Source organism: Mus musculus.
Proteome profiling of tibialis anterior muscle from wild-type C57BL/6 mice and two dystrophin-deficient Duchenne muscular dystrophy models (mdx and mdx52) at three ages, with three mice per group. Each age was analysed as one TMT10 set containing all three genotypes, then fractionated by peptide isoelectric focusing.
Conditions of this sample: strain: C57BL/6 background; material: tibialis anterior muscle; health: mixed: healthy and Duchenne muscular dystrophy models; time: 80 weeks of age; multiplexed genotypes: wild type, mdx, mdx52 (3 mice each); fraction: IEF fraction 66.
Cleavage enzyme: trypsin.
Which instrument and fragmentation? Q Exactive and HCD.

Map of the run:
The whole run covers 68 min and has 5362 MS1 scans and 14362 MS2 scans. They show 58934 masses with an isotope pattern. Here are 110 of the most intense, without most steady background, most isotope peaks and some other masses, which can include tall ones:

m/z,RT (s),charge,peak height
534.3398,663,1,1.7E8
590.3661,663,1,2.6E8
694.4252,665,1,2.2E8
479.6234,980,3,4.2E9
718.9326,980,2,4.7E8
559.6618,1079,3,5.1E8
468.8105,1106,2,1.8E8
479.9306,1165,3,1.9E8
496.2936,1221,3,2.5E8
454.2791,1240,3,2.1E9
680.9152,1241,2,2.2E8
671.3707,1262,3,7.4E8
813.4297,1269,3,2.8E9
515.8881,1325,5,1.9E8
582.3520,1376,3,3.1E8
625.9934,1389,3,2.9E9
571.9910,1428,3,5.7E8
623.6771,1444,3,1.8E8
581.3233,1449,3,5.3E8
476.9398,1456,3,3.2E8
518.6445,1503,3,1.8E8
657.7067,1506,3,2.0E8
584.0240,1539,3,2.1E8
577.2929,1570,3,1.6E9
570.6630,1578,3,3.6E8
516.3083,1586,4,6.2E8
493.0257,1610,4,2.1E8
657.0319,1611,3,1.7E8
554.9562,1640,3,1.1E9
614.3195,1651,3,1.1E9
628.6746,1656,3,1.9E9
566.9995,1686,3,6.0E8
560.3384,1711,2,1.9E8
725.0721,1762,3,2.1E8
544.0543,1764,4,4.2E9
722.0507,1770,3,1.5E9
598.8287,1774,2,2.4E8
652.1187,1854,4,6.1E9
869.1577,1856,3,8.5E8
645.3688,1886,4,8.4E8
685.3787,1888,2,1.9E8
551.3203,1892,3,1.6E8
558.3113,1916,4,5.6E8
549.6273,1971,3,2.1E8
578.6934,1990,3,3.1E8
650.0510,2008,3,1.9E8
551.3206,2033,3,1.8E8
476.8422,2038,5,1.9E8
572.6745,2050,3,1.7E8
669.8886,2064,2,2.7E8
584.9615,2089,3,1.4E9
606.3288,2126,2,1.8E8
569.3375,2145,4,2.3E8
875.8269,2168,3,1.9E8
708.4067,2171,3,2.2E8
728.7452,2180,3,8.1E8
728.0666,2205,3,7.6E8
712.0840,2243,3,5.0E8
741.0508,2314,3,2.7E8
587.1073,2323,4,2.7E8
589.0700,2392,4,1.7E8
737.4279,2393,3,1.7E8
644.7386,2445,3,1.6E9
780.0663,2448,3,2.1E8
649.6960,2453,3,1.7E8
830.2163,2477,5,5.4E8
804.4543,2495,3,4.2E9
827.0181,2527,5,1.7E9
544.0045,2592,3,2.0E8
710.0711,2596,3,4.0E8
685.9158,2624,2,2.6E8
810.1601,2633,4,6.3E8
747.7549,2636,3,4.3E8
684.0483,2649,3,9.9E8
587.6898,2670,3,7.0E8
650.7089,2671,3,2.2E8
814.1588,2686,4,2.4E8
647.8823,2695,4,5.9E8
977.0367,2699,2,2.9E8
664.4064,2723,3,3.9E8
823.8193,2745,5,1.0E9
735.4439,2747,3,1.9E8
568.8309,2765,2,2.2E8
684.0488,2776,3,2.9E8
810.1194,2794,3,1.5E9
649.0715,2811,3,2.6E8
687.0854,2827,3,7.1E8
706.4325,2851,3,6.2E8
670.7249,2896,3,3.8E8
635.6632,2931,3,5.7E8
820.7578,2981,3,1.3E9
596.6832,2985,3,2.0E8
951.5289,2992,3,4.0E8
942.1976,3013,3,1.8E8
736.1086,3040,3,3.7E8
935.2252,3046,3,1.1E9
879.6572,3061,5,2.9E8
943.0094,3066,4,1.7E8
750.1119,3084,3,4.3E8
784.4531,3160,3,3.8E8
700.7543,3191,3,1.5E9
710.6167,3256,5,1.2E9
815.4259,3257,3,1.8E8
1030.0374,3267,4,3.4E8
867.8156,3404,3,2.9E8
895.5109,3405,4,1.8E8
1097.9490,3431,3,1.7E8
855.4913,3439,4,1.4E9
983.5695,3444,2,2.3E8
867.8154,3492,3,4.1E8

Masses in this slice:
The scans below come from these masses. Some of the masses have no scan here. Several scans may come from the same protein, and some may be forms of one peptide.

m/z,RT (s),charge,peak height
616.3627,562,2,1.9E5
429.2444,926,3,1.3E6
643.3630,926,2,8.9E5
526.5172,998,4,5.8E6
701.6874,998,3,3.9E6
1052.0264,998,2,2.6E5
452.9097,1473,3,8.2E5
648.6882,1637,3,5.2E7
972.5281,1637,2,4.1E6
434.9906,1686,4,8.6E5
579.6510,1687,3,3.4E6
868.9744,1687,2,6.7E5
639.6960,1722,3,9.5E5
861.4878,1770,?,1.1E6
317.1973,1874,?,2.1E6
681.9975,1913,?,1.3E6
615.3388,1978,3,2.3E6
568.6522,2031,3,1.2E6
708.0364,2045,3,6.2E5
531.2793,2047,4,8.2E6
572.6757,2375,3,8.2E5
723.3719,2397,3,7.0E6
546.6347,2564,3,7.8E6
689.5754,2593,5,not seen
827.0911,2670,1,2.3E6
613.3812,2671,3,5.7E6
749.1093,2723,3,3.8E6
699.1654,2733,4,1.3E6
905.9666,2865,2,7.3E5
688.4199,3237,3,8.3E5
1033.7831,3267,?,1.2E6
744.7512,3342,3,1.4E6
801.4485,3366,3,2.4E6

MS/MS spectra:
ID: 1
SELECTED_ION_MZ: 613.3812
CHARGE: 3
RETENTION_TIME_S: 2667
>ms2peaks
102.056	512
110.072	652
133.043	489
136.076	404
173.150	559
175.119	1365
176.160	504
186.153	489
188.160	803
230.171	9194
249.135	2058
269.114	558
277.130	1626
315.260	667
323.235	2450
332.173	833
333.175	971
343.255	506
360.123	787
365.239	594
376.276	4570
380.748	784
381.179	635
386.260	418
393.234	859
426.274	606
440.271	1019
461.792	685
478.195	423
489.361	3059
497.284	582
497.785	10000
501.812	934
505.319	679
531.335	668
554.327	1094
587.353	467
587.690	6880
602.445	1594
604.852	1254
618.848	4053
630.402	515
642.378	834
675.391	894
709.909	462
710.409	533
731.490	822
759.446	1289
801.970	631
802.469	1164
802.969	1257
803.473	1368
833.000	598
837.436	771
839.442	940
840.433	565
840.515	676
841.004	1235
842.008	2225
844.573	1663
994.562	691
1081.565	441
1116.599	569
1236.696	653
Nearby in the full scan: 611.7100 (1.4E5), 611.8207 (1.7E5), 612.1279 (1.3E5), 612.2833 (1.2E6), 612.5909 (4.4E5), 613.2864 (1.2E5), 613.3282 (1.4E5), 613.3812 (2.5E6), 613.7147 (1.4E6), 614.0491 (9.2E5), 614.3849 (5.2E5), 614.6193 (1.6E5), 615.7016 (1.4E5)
Call: (tmt)-YK(tmt)EDLQ(deam)ILK(tmt) (99%)
Protein: Nebulin (Neb, A0A571BF58)
Marked peaks:
376.276,y1
489.361,y2
602.445,y3
731.490,y4
844.573,y5
393.234,b1
440.271,b3²⁺
994.562,b4
497.785,b4²⁺
554.327,b5²⁺
1236.696,b6
618.848,b6²⁺
675.391,b7²⁺
365.239,a1
102.056,immonium E
136.076,immonium Y
230.171,tag ion

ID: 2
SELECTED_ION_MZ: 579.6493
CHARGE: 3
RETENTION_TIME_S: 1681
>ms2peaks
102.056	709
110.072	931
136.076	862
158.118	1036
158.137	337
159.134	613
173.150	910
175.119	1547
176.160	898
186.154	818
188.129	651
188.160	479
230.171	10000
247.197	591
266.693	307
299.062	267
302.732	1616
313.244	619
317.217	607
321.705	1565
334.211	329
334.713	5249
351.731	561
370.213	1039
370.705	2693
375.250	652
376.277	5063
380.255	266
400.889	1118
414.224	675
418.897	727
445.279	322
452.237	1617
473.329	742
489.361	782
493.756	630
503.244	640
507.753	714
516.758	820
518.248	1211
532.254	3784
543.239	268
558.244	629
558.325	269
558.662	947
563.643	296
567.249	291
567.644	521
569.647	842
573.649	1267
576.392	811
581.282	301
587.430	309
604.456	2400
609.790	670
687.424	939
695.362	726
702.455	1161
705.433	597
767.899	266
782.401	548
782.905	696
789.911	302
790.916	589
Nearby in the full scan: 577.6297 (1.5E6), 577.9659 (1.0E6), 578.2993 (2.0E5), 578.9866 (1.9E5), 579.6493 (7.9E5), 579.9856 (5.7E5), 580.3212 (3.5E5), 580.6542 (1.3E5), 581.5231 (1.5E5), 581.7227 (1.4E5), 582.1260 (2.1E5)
Call: (tmt)-K(tmt)DYEESIK(tmt) with a calcium ion in place of two protons (+37.947 Da) (unlocalised) (90%)
Protein: Nebulin (Neb, A0A571BF58)
Marked peaks:
376.277,y1
489.361,y2
576.392,y3
705.433,y4
518.248,y6²⁺
587.430,b1
702.455,b2
351.731,b2²⁺
516.758,b4²⁺
581.282,b5²⁺
687.424,y4-H2O
567.249,y7-NH3²⁺
507.753,b4-H2O²⁺
573.649,prec-H2O³⁺
102.056,immonium E
136.076,immonium Y
230.171,tag ion

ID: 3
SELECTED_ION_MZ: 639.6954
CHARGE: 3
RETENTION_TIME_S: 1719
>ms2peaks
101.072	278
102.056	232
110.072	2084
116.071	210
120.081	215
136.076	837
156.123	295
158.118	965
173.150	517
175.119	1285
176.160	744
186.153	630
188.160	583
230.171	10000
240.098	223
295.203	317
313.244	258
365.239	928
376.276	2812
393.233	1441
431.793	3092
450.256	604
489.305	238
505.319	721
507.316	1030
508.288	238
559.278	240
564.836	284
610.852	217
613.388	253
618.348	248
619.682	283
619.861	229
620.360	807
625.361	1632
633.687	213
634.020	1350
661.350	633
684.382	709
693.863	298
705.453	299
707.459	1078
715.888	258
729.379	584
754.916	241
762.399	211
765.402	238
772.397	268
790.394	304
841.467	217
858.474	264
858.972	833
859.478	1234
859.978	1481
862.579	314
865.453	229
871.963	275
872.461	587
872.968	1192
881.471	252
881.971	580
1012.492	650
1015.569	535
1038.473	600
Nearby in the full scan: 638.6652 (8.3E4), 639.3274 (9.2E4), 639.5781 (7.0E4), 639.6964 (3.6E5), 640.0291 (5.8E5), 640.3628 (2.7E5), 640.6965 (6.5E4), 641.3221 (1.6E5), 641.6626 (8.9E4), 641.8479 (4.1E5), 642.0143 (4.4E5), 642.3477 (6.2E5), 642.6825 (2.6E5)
Call: (tmt)-YREN(deam)FDK(tmt)EK(tmt) (85%) or something else (15%)
Protein: Nebulin (Neb, A0A571BF58)
Marked peaks:
376.276,y1
505.319,y2
862.579,y3
431.793,y3²⁺
489.305,y4²⁺
620.360,y6²⁺
393.233,b1
661.350,b3-NH3
1038.473,b6-NH3
762.399,b8-H2O²⁺
365.239,a1
633.687,prec-H2O³⁺
634.020,prec-NH3³⁺
102.056,immonium E
120.081,immonium F
136.076,immonium Y
230.171,tag ion

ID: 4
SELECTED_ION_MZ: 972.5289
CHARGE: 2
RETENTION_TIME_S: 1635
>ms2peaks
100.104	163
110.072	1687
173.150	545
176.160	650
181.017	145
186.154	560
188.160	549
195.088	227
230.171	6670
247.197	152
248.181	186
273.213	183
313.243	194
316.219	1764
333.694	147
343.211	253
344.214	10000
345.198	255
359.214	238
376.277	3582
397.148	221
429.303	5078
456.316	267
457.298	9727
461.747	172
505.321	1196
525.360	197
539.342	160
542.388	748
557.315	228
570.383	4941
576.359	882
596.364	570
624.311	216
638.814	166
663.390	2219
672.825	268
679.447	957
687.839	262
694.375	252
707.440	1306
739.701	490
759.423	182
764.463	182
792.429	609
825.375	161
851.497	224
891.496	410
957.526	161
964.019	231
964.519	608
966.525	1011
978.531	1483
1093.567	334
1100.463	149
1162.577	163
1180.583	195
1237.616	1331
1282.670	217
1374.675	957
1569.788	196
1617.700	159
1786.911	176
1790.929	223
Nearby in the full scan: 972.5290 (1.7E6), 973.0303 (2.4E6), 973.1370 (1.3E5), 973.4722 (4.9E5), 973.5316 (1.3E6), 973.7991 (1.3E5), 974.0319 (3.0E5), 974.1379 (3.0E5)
Call: (tmt)-NIIHGSDSVESAEK(tmt) (99%)
Protein: Nucleoside diphosphate kinase B (Nme2, Q01768)
Marked peaks:
376.277,y1
505.321,y2
576.359,y3
663.390,y4
792.429,y5
891.496,y6
978.531,y7
1093.567,y8
1180.583,y9
1237.616,y10
1374.675,y11
687.839,y11²⁺
344.214,b1
457.298,b2
570.383,b3
707.440,b4
764.463,b5
851.497,b6
966.525,b7
1162.577,y9-H2O
316.219,a1
429.303,a2
542.388,a3
679.447,a4
964.019,prec-NH3²⁺
195.088,HG internal
397.148,HGSD internal
110.072,immonium H
230.171,tag ion

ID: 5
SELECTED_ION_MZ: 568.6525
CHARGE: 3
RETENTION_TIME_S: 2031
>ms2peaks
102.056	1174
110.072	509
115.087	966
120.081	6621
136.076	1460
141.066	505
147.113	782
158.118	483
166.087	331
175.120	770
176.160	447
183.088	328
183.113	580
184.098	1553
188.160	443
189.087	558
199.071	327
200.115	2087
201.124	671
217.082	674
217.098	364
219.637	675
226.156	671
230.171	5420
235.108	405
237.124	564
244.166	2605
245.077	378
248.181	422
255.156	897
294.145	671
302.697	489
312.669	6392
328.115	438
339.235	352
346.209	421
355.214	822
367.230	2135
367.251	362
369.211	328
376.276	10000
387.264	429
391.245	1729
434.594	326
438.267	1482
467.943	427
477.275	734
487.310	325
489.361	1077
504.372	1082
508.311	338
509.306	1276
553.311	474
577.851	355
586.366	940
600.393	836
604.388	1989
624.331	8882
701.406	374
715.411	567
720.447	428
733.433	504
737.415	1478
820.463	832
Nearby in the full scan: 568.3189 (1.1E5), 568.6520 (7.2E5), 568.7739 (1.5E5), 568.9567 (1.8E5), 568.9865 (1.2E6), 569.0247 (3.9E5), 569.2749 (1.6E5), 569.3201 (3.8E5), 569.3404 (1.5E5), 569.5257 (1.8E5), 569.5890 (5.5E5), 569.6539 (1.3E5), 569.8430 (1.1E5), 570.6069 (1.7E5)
Call: (tmt)-HAADIFSEK(succ)K(tmt) (90%)
Protein: Nebulin (Neb, A0A571BF58)
Marked peaks:
376.276,y1
604.388,y2
302.697,y2²⁺
733.433,y3
820.463,y4
367.230,b1
438.267,b2
219.637,b2²⁺
509.306,b3
255.156,b3²⁺
624.331,b4
312.669,b4²⁺
737.415,b5
369.211,b5²⁺
339.235,a1
189.087,SE-CO internal
199.071,SE-H2O internal
217.082,SE internal
217.098,FS-H2O internal
235.108,FS internal
102.056,immonium E
110.072,immonium H
120.081,immonium F
230.171,tag ion

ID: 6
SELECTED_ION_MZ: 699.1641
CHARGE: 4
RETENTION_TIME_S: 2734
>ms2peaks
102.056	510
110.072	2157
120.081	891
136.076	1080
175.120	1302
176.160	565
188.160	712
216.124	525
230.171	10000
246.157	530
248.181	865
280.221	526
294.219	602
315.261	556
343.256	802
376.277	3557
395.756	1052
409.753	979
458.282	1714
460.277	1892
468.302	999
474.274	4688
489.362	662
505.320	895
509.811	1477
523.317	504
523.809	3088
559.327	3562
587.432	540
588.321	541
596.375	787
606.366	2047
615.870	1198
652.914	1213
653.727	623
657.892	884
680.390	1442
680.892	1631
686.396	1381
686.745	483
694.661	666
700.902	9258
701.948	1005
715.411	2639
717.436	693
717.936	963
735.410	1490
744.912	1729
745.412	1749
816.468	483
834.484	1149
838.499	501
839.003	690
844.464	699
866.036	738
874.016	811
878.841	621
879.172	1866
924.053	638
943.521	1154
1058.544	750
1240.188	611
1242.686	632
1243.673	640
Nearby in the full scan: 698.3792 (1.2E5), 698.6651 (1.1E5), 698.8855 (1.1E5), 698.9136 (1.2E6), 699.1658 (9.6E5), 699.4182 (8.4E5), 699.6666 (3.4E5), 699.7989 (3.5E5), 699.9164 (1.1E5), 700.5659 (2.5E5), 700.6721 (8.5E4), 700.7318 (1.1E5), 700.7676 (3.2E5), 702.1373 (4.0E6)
Call: (tmt)-K(tmt)AC(cam)EVALEEIK(tmt)VETEK(tmt) picked at isotope +1 (99%)
Protein: Brefeldin A-inhibited guanine nucleotide-exchange protein 1 (Arfgef1, G3X9K3)
Marked peaks:
376.277,y1
505.320,y2
606.366,y3
735.410,y4
834.484,y5
596.375,y6²⁺
652.914,y7²⁺
717.436,y8²⁺
838.499,y10²⁺
874.016,y11²⁺
587.432,b1
294.219,b1²⁺
409.753,b3²⁺
474.274,b4²⁺
523.809,b5²⁺
559.327,b6²⁺
615.870,b7²⁺
680.390,b8²⁺
744.912,b9²⁺
653.727,b11³⁺
686.745,b12³⁺
816.468,y5-H2O
694.661,prec-NH3⁴⁺
102.056,immonium E
230.171,tag ion
680.892,b8²⁺ M+1
717.936,y8²⁺ M+1
745.412,b9²⁺ M+1
839.003,y10²⁺ M+1

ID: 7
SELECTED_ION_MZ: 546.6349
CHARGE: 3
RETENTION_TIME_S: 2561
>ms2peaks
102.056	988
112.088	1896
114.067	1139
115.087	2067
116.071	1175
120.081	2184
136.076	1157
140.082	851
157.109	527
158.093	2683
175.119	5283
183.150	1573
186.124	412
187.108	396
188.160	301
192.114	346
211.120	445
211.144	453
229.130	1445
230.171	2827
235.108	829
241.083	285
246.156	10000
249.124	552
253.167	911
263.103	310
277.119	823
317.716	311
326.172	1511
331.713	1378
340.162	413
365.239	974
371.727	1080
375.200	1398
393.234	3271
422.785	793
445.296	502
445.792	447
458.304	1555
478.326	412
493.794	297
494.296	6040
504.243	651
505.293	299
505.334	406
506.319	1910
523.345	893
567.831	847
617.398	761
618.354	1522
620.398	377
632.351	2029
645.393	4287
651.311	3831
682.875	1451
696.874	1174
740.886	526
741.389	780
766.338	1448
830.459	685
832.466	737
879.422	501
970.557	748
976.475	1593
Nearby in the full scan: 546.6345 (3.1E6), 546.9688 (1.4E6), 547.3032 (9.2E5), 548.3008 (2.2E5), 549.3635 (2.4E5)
Call: (tmt)-YLRPLDFEEAR (99%)
Protein: KIF-binding protein (Kifbp, Q6ZPU9)
Marked peaks:
175.119,y1
246.156,y2
375.200,y3
504.243,y4
651.311,y5
766.338,y6
879.422,y7
976.475,y8
393.234,b1
506.319,b2
331.713,b3²⁺
494.296,b6²⁺
567.831,b7²⁺
632.351,b8²⁺
696.874,b9²⁺
157.109,y1-H2O
158.093,y1-NH3
229.130,y2-NH3
645.393,b3-NH3
371.727,b4-NH3²⁺
970.557,b6-NH3
365.239,a1
478.326,a2
183.150,PL-CO internal
211.144,PL internal
235.108,DF-CO internal
249.124,FE-CO internal
263.103,DF internal
277.119,FE internal
326.172,PLD internal
102.056,immonium E
112.088,immonium R-NH3
120.081,immonium F
136.076,immonium Y
230.171,tag ion

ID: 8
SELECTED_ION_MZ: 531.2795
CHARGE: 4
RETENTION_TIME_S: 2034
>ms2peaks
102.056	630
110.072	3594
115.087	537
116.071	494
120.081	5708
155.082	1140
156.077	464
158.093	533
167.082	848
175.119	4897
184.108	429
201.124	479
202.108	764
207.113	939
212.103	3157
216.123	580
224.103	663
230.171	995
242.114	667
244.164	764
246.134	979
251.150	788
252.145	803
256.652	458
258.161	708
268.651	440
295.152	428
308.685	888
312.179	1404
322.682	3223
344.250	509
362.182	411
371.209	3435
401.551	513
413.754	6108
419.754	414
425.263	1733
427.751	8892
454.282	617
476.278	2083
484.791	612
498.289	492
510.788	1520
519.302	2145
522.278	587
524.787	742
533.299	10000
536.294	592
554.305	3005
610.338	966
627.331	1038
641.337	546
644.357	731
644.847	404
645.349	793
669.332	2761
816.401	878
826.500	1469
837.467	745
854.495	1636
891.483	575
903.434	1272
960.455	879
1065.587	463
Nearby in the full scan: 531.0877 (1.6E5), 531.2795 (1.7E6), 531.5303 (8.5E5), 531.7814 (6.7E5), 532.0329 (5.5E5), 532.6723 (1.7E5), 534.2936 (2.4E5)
Call: (tmt)-REEPLPNPGSFDELHR (99%)
Protein: Mitochondrial import receptor subunit TOM40B (Tomm40l, Q9CZR3)
Marked peaks:
175.119,y1
312.179,y2
425.263,y3
554.305,y4
669.332,y5
816.401,y6
903.434,y7
960.455,y8
258.161,b2²⁺
644.357,b3
322.682,b3²⁺
371.209,b4²⁺
854.495,b5
427.751,b5²⁺
476.278,b6²⁺
1065.587,b7
533.299,b7²⁺
610.338,b9²⁺
158.093,y1-NH3
295.152,y2-NH3
536.294,y4-H2O
268.651,y4-H2O²⁺
498.289,b2-NH3
627.331,b3-NH3
837.467,b5-NH3
524.787,b7-NH3²⁺
644.847,b10-H2O²⁺
826.500,a5
155.082,PG internal
184.108,PN-CO internal
212.103,PN internal
224.103,PGS-H2O internal
242.114,PGS internal
251.150,LH internal
102.056,immonium E
110.072,immonium H
120.081,immonium F
230.171,tag ion

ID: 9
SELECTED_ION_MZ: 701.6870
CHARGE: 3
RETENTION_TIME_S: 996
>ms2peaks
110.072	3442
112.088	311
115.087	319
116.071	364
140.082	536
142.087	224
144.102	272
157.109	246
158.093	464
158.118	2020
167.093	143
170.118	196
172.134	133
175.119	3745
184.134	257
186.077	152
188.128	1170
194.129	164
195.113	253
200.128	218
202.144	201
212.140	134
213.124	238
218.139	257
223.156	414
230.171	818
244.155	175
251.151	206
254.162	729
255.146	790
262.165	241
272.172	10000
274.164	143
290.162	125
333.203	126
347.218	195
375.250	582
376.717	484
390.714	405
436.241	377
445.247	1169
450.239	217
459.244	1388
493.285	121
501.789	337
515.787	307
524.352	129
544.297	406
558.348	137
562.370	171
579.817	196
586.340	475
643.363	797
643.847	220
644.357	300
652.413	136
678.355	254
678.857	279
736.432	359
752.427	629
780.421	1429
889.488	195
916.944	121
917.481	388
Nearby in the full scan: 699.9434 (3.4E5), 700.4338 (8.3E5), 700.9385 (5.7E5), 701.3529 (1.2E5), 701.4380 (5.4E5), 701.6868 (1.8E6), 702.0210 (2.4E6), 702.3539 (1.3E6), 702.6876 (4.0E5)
Call: (tmt)-QK(succ)GHHIGAQSVEDDPR (90%)
Protein: Nebulin (Neb, A0A571BF58)
Marked peaks:
175.119,y1
272.172,y2
586.340,b2
643.363,b3
780.421,b4
390.714,b4²⁺
917.481,b5
459.244,b5²⁺
515.787,b6²⁺
544.297,b7²⁺
579.817,b8²⁺
643.847,b9²⁺
157.109,y1-H2O
158.093,y1-NH3
254.162,y2-H2O
255.146,y2-NH3
450.239,b5-H2O²⁺
678.355,b10-H2O²⁺
558.348,a2
752.427,a4
889.488,a5
223.156,HI-CO internal
251.151,HI internal
110.072,immonium H
112.088,immonium R-NH3
230.171,tag ion
678.857,b10-H2O²⁺ M+1

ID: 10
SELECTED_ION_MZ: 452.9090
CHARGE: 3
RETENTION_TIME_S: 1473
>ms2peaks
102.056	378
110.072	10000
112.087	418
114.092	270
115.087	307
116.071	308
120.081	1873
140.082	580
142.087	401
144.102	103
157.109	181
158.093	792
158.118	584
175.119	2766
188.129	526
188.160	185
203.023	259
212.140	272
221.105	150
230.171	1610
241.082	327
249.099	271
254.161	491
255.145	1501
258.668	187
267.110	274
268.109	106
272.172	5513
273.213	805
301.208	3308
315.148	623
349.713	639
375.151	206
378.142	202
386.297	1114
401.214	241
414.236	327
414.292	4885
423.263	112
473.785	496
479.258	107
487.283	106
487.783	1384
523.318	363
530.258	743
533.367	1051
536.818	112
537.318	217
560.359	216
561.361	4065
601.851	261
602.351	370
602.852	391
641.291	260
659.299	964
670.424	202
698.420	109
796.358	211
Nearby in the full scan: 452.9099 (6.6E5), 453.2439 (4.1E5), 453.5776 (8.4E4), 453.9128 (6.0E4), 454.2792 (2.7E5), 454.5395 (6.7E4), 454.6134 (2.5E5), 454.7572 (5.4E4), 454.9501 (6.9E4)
Call: (tmt)-AIFHEEEPR (99%)
Protein: AP-3 complex subunit delta-1 (Ap3d1, O54774)
Marked peaks:
175.119,y1
272.172,y2
401.214,y3
530.258,y4
659.299,y5
796.358,y6
315.148,y7³⁺
301.208,b1
414.292,b2
561.361,b3
698.420,b4
349.713,b4²⁺
414.236,b5²⁺
157.109,y1-H2O
158.093,y1-NH3
254.161,y2-H2O
255.145,y2-NH3
641.291,y5-H2O
273.213,a1
386.297,a2
533.367,a3
670.424,a4
249.099,HE-H2O internal
267.110,HE internal
102.056,immonium E
110.072,immonium H
112.087,immonium R-NH3
120.081,immonium F
230.171,tag ion

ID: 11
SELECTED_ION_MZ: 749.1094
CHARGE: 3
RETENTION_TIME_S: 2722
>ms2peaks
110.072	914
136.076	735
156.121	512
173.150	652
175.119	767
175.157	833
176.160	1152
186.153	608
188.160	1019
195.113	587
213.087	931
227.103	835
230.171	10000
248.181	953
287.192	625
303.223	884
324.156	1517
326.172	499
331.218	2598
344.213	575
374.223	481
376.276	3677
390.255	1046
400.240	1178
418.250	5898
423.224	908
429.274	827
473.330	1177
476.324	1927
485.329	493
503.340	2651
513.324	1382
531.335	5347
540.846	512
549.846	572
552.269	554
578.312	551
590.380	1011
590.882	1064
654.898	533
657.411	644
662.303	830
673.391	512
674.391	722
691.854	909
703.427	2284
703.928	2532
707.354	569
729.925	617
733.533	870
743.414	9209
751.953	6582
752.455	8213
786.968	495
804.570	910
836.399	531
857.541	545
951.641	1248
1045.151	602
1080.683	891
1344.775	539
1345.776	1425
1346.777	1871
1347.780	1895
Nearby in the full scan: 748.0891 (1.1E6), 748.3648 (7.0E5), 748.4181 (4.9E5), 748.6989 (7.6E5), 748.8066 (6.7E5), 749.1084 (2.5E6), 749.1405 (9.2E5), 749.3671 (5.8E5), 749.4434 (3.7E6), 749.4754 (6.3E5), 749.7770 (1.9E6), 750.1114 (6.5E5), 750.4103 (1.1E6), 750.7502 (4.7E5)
Call: (tmt)-TSLPDPPEVEFAK(tmt)K(tmt) (99%)
Protein: Nebulin (Neb, A0A571BF58)
Marked peaks:
376.276,y1
733.533,y2
804.570,y3
951.641,y4
476.324,y4²⁺
1080.683,y5
540.846,y5²⁺
590.380,y6²⁺
654.898,y7²⁺
703.427,y8²⁺
751.953,y9²⁺
331.218,b1
418.250,b2
531.335,b3
743.414,b5
400.240,b2-H2O
513.324,b3-H2O
303.223,a1
390.255,a2
503.340,a3
195.113,PP internal
213.087,PD internal
227.103,PE internal
324.156,PPE internal
326.172,LPD internal
423.224,LPDP internal
552.269,PPEVE internal
230.171,tag ion
590.882,y6²⁺ M+1
703.928,y8²⁺ M+1
752.455,y9²⁺ M+1

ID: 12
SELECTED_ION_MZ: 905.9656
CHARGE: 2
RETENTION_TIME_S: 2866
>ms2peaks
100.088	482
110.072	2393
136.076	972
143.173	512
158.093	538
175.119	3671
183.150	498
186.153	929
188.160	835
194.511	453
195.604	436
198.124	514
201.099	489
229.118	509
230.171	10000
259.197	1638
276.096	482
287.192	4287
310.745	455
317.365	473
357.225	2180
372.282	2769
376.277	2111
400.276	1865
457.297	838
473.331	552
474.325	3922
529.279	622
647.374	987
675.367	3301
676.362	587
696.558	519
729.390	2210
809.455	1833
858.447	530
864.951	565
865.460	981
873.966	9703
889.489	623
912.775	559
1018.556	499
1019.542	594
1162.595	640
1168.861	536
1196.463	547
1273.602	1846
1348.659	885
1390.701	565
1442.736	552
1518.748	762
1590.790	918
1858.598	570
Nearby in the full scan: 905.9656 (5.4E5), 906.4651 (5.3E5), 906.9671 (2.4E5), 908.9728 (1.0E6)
Call: (tmt)-GIGW(diox)LTEGSVEVM(ox)R (90%)
Protein: Nebulin (Neb, A0A571BF58)
Marked peaks:
175.119,y1
287.192,b1
400.276,b2
457.297,b3
675.367,b4
1162.595,b9
1390.701,b11
158.093,y1-NH3
357.225,y3-CH4SO
729.390,y7-CH4SO
259.197,a1
372.282,a2
647.374,a4
873.966,prec-CH4SO²⁺
230.171,tag ion

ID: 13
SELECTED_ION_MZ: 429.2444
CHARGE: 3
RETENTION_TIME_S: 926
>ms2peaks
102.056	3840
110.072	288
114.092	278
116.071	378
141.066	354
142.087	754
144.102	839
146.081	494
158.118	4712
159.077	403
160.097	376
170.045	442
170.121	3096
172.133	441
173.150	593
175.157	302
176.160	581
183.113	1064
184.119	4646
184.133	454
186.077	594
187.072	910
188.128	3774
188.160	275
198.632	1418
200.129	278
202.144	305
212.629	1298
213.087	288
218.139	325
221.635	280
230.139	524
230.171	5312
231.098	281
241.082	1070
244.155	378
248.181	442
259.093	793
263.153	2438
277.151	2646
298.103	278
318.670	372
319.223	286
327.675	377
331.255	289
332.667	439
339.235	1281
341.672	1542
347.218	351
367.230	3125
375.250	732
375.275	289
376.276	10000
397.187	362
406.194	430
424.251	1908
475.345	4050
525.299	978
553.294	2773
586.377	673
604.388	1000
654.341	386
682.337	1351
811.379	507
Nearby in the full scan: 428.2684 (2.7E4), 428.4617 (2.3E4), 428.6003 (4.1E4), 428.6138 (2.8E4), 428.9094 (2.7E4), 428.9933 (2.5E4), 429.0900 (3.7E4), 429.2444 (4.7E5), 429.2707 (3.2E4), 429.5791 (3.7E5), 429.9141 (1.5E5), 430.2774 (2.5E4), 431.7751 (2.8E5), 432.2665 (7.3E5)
Call: (tmt)-HGEEQ(deam)VK(tmt) (99%)
Protein: Phosphoglycerate mutase 2 (Pgam2, O70250)
Marked peaks:
376.276,y1
475.345,y2
604.388,y3
367.230,b1
184.119,b1²⁺
424.251,b2
212.629,b2²⁺
553.294,b3
277.151,b3²⁺
682.337,b4
341.672,b4²⁺
811.379,b5
406.194,b5²⁺
586.377,y3-H2O
332.667,b4-H2O²⁺
397.187,b5-H2O²⁺
339.235,a1
525.299,a3
654.341,a4
159.077,GE-CO internal
187.072,GE internal
231.098,EE-CO internal
241.082,EE-H2O internal
259.093,EE internal
102.056,immonium E
110.072,immonium H
230.171,tag ion

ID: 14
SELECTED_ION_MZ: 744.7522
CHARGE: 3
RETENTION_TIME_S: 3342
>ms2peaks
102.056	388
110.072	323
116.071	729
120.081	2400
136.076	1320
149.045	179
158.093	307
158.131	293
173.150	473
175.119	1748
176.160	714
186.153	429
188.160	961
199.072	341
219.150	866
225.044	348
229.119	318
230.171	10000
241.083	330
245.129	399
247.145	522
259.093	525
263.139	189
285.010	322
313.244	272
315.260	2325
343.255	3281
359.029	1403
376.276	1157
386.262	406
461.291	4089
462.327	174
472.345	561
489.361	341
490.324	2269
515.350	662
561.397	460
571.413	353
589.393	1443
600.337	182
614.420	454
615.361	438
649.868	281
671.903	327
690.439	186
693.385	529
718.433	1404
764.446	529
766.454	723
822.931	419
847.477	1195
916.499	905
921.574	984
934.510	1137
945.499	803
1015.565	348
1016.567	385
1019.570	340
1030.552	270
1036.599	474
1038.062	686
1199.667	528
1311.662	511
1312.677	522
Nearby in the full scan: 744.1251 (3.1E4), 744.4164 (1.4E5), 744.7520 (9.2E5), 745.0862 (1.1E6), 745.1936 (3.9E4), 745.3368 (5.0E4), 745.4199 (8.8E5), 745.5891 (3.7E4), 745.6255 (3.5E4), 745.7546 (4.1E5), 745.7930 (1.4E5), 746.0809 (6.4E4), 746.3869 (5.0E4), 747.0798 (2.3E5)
Call: (tmt)-IFVEESVYDE(me)FVK(tmt)R (85%) or something else (15%)
Protein: Aldehyde dehydrogenase 1A1 (Aldh1a1, P24549)
Marked peaks:
175.119,y1
921.574,y5
461.291,y5²⁺
1036.599,y6
1199.667,y7
600.337,y7²⁺
649.868,y8²⁺
693.385,y9²⁺
945.499,y13²⁺
343.255,b1
490.324,b2
589.393,b3
718.433,b4
847.477,b5
934.510,b6
1311.662,b9
158.093,y1-NH3
515.350,y2-NH3
614.420,y3-NH3
1019.570,y6-NH3
916.499,b6-H2O
1015.565,b7-H2O
315.260,a1
462.327,a2
561.397,a3
690.439,a4
219.150,FV-CO internal
229.119,VE internal
241.083,EE-H2O internal
247.145,FV internal
259.093,EE internal
263.139,VY internal
102.056,immonium E
120.081,immonium F
136.076,immonium Y
230.171,tag ion
1016.567,b7-H2O M+1

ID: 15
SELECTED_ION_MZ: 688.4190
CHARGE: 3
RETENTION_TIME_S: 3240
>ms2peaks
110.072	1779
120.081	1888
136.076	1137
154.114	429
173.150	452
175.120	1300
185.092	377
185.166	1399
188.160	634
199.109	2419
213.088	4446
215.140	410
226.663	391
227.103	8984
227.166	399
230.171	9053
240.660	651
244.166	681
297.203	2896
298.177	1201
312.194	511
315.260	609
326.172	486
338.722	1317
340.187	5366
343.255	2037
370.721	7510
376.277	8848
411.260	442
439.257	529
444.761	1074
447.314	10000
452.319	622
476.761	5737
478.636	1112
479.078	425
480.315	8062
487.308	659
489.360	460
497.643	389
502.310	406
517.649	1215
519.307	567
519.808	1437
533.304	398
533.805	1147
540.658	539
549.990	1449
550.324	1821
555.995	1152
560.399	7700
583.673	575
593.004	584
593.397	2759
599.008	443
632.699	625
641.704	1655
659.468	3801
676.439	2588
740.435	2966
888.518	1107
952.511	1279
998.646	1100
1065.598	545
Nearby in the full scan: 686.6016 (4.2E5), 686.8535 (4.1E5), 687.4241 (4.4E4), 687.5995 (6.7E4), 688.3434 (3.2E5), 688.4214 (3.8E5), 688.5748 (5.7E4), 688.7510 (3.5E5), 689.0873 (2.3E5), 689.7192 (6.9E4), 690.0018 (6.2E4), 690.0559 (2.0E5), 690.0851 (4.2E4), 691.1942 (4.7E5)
Call: (tmt)-IHIM(ox)PDIPEIVLAK(tmt) (99%)
Protein: Nebulin (Neb, A0A571BF58)
Marked peaks:
376.277,y1
447.314,y2
560.399,y3
659.468,y4
998.646,y7
343.255,b1
480.315,b2
240.660,b2²⁺
593.397,b3
297.203,b3²⁺
740.435,b4
370.721,b4²⁺
952.511,b6
476.761,b6²⁺
1065.598,b7
533.304,b7²⁺
676.439,b4-CH4SO
888.518,b6-CH4SO
315.260,a1
452.319,a2
185.092,PD-CO internal
199.109,PE-CO internal
213.088,PD internal
227.103,PE internal
326.172,PDI internal
340.187,IPE internal
439.257,PEIV internal
110.072,immonium H
230.171,tag ion

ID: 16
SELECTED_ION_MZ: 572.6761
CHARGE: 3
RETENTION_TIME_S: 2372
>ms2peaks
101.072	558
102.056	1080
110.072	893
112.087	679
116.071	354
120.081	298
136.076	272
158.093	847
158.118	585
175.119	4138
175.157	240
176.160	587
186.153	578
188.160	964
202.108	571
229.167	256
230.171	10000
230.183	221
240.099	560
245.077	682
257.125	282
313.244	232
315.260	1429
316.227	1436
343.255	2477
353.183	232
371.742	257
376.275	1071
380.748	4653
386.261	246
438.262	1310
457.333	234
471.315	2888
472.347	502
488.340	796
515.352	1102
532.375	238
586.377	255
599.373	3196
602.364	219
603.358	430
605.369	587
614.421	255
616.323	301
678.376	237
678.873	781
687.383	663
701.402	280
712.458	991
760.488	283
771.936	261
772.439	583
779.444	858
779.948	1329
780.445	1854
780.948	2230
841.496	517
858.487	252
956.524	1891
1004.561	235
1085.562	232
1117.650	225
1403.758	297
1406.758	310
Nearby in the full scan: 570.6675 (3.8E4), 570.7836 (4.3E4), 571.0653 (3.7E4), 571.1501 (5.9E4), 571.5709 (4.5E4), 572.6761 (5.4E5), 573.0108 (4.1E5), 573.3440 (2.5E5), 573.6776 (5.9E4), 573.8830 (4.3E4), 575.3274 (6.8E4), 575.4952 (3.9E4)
Call: (tmt)-IQQLEDEVK(tmt)R (99%)
Protein: Serine/threonine-protein kinase SMG1 (Smg1, Q8BKX6)
Marked peaks:
175.119,y1
532.375,y2
316.227,y3²⁺
760.488,y4
380.748,y4²⁺
438.262,y5²⁺
1004.561,y6
1117.650,y7
687.383,y9²⁺
343.255,b1
471.315,b2
599.373,b3
712.458,b4
841.496,b5
956.524,b6
1085.562,b7
158.093,y1-NH3
515.352,y2-NH3
614.421,y3-NH3
371.742,y4-H2O²⁺
858.487,y5-NH3
678.376,y9-H2O²⁺
678.873,y9-NH3²⁺
315.260,a1
245.077,ED internal
257.125,QQ internal
457.333,VK(tmt) internal
586.377,EVK(tmt) internal
701.402,DEVK(tmt) internal
101.072,immonium Q
102.056,immonium E
112.087,immonium R-NH3
230.171,tag ion

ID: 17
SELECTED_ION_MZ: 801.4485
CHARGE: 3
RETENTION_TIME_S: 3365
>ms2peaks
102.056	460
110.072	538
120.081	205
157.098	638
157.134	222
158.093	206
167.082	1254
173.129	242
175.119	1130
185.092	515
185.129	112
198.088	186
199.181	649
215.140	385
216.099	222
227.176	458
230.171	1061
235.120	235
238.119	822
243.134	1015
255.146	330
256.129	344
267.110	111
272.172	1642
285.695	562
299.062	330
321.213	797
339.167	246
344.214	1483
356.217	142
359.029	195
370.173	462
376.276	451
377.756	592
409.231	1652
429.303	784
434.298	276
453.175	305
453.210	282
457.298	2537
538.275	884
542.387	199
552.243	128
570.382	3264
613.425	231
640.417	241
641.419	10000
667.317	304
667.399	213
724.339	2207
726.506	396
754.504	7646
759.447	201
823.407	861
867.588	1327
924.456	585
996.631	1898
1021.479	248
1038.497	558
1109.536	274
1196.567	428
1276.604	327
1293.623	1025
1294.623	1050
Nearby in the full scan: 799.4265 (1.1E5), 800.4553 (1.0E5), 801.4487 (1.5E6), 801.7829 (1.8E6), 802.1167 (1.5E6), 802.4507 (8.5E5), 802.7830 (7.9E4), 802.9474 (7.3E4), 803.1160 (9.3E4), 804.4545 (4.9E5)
Call: (tmt)-NILALIELPSANTVGEEHPR (99%)
Protein: Serine/threonine-protein kinase SMG1 (Smg1, Q8BKX6)
Marked peaks:
175.119,y1
272.172,y2
409.231,y3
538.275,y4
667.317,y5
724.339,y6
823.407,y7
924.456,y8
1038.497,y9
1109.536,y10
1196.567,y11
1293.623,y12
344.214,b1
457.298,b2
570.382,b3
641.419,b4
754.504,b5
867.588,b6
996.631,b7
158.093,y1-NH3
255.146,y2-NH3
1021.479,y9-NH3
1276.604,y12-NH3
429.303,a2
542.387,a3
613.425,a4
726.506,a5
157.098,VG internal
157.134,LA-CO internal
167.082,PS-H2O internal
185.092,PS internal
185.129,LA internal
198.088,NT-H2O internal
199.181,IL-CO internal
215.140,IE-CO internal
216.099,NT internal
227.176,IL internal
235.120,HP internal
238.119,PSA-H2O internal
243.134,IE internal
256.129,PSA internal
267.110,EH internal
356.217,LIE internal
370.173,PSAN internal
453.175,GEEH internal
102.056,immonium E
110.072,immonium H
230.171,tag ion
1294.623,y12 M+1

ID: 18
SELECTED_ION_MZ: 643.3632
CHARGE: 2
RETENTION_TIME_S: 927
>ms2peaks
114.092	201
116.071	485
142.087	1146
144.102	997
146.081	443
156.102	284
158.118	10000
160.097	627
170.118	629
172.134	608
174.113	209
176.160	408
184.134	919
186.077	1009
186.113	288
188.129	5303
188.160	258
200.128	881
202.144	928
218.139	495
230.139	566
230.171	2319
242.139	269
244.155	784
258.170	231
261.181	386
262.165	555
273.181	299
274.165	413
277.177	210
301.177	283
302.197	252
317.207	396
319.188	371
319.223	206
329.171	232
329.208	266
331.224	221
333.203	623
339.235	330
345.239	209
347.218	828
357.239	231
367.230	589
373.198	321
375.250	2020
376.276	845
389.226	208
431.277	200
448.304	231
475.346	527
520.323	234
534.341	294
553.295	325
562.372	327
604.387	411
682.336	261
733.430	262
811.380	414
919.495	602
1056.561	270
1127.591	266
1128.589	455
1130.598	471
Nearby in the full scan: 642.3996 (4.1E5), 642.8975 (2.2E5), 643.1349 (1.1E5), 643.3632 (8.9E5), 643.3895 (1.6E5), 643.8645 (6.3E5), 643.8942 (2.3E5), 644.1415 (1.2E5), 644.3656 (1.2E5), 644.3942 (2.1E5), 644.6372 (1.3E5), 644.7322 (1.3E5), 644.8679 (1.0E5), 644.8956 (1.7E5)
Same neutral mass as scan 13, in a different charge state and at about the same time. Recurring here: that scan's b1, b3, b4, b5, y1, y2 and y3.
Call: (tmt)-HGEEQ(deam)VK(tmt) (70%) or something else (30%)
Protein: Phosphoglycerate mutase 2 (Pgam2, O70250), if the peptide is right
Marked peaks:
376.276,y1
475.346,y2
604.387,y3
733.430,y4
919.495,y6
367.230,b1
553.295,b3
682.336,b4
811.380,b5
339.235,a1
230.171,tag ion

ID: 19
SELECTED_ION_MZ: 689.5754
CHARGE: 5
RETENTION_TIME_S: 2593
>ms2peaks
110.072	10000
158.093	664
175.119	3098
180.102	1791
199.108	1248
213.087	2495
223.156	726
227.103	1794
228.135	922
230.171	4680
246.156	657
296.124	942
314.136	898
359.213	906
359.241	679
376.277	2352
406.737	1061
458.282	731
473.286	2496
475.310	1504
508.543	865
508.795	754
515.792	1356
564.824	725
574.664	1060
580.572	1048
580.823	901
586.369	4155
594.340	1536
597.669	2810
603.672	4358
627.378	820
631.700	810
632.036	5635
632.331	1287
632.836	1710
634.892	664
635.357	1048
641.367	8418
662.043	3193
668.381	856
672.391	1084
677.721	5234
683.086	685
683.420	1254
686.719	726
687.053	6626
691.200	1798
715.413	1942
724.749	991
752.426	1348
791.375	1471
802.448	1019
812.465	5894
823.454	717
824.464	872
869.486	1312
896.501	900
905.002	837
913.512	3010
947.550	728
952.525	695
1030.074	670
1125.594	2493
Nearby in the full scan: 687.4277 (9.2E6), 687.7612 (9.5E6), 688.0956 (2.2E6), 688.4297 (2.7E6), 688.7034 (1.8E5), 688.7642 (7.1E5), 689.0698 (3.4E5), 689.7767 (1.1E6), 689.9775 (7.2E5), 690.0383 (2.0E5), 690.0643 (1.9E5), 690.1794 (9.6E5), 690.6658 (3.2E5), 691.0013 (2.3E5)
Call: (tmt)-EVW(diox)DK(tmt)DK(tmt)TSIHIM(ox)PDTPEINLAR (85%) or something else (15%)
Protein: Nebulin (Neb, A0A571BF58)
Marked peaks:
175.119,y1
246.156,y2
359.241,y3
473.286,y4
586.369,y5
715.413,y6
812.465,y7
406.737,y7²⁺
913.512,y8
1125.594,y10
359.213,b1
458.282,b2
791.375,b4
632.331,b6²⁺
574.664,b8³⁺
905.002,b9²⁺
603.672,b9³⁺
641.367,b10³⁺
1030.074,b11²⁺
687.053,b11³⁺
724.749,b12³⁺
158.093,y1-NH3
802.448,b7-NH3²⁺
199.108,TP internal
213.087,PD internal
227.103,PE internal
228.135,IN internal
296.124,PDT-H2O internal
314.136,PDT internal
110.072,immonium H
230.171,tag ion
632.836,b6²⁺ M+1

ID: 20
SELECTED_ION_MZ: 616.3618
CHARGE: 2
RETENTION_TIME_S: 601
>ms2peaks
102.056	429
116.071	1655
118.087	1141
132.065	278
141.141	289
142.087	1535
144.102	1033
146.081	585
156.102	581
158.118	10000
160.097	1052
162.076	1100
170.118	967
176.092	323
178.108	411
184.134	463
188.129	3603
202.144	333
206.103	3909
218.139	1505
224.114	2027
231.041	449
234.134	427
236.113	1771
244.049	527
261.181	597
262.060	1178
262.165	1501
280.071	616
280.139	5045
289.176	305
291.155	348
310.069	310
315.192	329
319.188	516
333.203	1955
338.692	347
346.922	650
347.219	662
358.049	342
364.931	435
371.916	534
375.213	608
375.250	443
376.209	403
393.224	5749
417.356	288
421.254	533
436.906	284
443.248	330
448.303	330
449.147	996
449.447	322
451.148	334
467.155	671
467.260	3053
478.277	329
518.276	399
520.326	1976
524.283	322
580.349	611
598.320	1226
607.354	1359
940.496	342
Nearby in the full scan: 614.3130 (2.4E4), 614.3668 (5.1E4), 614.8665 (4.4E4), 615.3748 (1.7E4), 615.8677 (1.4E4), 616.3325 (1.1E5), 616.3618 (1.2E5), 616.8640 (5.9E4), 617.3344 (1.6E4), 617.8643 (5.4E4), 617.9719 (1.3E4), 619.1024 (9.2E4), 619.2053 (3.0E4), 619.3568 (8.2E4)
Call: unknown

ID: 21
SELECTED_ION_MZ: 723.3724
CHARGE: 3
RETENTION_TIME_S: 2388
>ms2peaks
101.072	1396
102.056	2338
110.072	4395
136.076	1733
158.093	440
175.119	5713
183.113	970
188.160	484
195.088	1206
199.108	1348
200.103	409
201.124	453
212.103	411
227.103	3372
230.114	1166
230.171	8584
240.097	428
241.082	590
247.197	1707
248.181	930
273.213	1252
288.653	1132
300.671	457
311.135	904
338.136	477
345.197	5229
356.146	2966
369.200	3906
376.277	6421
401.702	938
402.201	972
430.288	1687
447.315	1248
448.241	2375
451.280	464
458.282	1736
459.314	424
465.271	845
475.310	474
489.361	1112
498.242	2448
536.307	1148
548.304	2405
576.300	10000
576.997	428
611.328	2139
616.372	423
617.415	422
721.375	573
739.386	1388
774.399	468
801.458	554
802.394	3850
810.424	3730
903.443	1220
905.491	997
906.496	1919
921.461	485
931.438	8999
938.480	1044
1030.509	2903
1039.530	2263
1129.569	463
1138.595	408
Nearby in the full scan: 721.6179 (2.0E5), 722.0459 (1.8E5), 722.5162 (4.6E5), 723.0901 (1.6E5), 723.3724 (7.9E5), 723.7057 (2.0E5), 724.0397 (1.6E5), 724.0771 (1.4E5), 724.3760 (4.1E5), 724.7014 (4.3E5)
Call: (tmt)-W(diox)QPEEVVTQAQLEGHR (90%)
Protein: Sialidase-2 (Neu2, Q9JMH3)
Marked peaks:
175.119,y1
369.200,y3
498.242,y4
611.328,y5
739.386,y6
810.424,y7
938.480,y8
1039.530,y9
1138.595,y10
448.241,b1
576.300,b2
802.394,b4
931.438,b5
1030.509,b6
1129.569,b7
158.093,y1-NH3
721.375,y6-H2O
921.461,y8-NH3
548.304,a2
774.399,a4
903.443,a5
183.113,VT-H2O internal
195.088,GH internal
199.108,PE-CO internal
200.103,QA internal
201.124,VT internal
212.103,TQ-H2O internal
227.103,PE internal
230.114,TQ internal
338.136,PEE-H2O internal
356.146,PEE internal
101.072,immonium Q
102.056,immonium E
110.072,immonium H
230.171,tag ion

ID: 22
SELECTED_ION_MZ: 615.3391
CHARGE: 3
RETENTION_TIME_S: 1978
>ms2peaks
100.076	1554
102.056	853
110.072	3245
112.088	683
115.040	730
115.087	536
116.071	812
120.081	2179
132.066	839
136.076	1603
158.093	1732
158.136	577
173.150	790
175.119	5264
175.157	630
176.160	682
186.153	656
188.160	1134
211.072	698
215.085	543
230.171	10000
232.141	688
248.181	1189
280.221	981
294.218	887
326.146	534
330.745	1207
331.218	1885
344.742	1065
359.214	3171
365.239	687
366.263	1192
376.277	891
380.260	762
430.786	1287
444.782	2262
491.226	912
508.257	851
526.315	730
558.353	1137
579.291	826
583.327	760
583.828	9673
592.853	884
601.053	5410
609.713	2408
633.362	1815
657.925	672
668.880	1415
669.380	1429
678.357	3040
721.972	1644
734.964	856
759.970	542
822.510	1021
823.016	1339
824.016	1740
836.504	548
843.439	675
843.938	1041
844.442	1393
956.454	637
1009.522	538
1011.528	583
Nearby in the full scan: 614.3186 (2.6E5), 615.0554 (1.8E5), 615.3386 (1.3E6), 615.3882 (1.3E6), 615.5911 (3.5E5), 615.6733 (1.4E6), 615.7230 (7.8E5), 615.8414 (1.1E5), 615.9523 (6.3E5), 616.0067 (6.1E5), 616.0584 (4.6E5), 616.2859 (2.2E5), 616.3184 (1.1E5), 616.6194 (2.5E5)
Call: (tmt)-K(tmt)TAEYDVAFGER (99%)
Protein: Collagen alpha-1(VI) chain (Col6a1, Q04857)
Marked peaks:
175.119,y1
508.257,y4
579.291,y5
678.357,y6
956.454,y8
294.218,b1²⁺
344.742,b2²⁺
380.260,b3²⁺
444.782,b4²⁺
526.315,b5²⁺
583.828,b6²⁺
633.362,b7²⁺
668.880,b8²⁺
158.093,y1-NH3
491.226,y4-NH3
102.056,immonium E
112.088,immonium R-NH3
120.081,immonium F
136.076,immonium Y
230.171,tag ion
669.380,b8²⁺ M+1

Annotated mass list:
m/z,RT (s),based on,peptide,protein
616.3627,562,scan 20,not assigned,-
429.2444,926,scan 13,(tmt)-HGEEQ(deam)VK(tmt),Pgam2
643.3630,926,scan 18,(tmt)-HGEEQ(deam)VK(tmt) (uncertain),"Pgam2, if the peptide is right"
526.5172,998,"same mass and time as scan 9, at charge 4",(tmt)-QK(succ)GHHIGAQSVEDDPR,Neb
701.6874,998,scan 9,(tmt)-QK(succ)GHHIGAQSVEDDPR,Neb
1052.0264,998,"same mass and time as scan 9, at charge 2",(tmt)-QK(succ)GHHIGAQSVEDDPR,Neb
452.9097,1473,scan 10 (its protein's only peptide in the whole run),(tmt)-AIFHEEEPR,Ap3d1 (rests on one peptide)
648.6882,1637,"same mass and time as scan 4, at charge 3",(tmt)-NIIHGSDSVESAEK(tmt),Nme2
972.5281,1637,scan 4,(tmt)-NIIHGSDSVESAEK(tmt),Nme2
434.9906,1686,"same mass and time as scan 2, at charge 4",(tmt)-K(tmt)DYEESIK(tmt) with a calcium ion in place of two protons (+37.947 Da); the site is not settled,Neb
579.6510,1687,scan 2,(tmt)-K(tmt)DYEESIK(tmt) + a calcium ion in place of two protons (+37.947 Da) (site open),Neb
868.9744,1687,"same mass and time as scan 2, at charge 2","(tmt)-K(tmt)DYEESIK(tmt) plus a calcium ion in place of two protons (+37.947 Da), site not determined",Neb
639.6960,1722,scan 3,(tmt)-YREN(deam)FDK(tmt)EK(tmt),Neb
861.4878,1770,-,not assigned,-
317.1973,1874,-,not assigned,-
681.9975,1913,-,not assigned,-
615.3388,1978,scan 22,(tmt)-K(tmt)TAEYDVAFGER,Col6a1
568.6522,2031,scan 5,(tmt)-HAADIFSEK(succ)K(tmt),Neb
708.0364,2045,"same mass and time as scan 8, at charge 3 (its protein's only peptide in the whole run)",(tmt)-REEPLPNPGSFDELHR,Tomm40l (rests on one peptide)
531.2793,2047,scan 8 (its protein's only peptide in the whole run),(tmt)-REEPLPNPGSFDELHR,Tomm40l (rests on one peptide)
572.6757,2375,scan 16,(tmt)-IQQLEDEVK(tmt)R,Smg1
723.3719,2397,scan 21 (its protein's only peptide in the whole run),(tmt)-W(diox)QPEEVVTQAQLEGHR,Neu2 (rests on one peptide)
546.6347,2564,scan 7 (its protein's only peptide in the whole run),(tmt)-YLRPLDFEEAR,Kifbp (rests on one peptide)
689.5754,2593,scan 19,(tmt)-EVW(diox)DK(tmt)DK(tmt)TSIHIM(ox)PDTPEINLAR,Neb
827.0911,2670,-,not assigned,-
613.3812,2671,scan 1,(tmt)-YK(tmt)EDLQ(deam)ILK(tmt),Neb
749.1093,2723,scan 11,(tmt)-TSLPDPPEVEFAK(tmt)K(tmt),Neb
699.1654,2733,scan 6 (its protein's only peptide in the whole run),(tmt)-K(tmt)AC(cam)EVALEEIK(tmt)VETEK(tmt) picked at isotope +1,Arfgef1 (rests on one peptide)
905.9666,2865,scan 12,(tmt)-GIGW(diox)LTEGSVEVM(ox)R,Neb
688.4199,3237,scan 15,(tmt)-IHIM(ox)PDIPEIVLAK(tmt),Neb
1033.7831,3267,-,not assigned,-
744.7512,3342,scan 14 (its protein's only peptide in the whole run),(tmt)-IFVEESVYDE(me)FVK(tmt)R,Aldh1a1 (rests on one peptide)
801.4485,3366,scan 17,(tmt)-NILALIELPSANTVGEEHPR,Smg1

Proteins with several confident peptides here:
- Scans 1, 2, 3, 5, 9, 11, 12, 15 and 19: 9 peptides of Nebulin (Neb, A0A571BF58). These scans cover residues 249-262, 1999-2012, 4011-4026, 4360-4373, 4664-4686, 4861-4870, 5815-5823, 6554-6562 and 6698-6705 of its 7523 residues.
- Scans 16 and 17: 2 peptides of Serine/threonine-protein kinase SMG1 (Smg1, Q8BKX6). These scans cover residues 1562-1581 and 1979-1988 of its 3658 residues.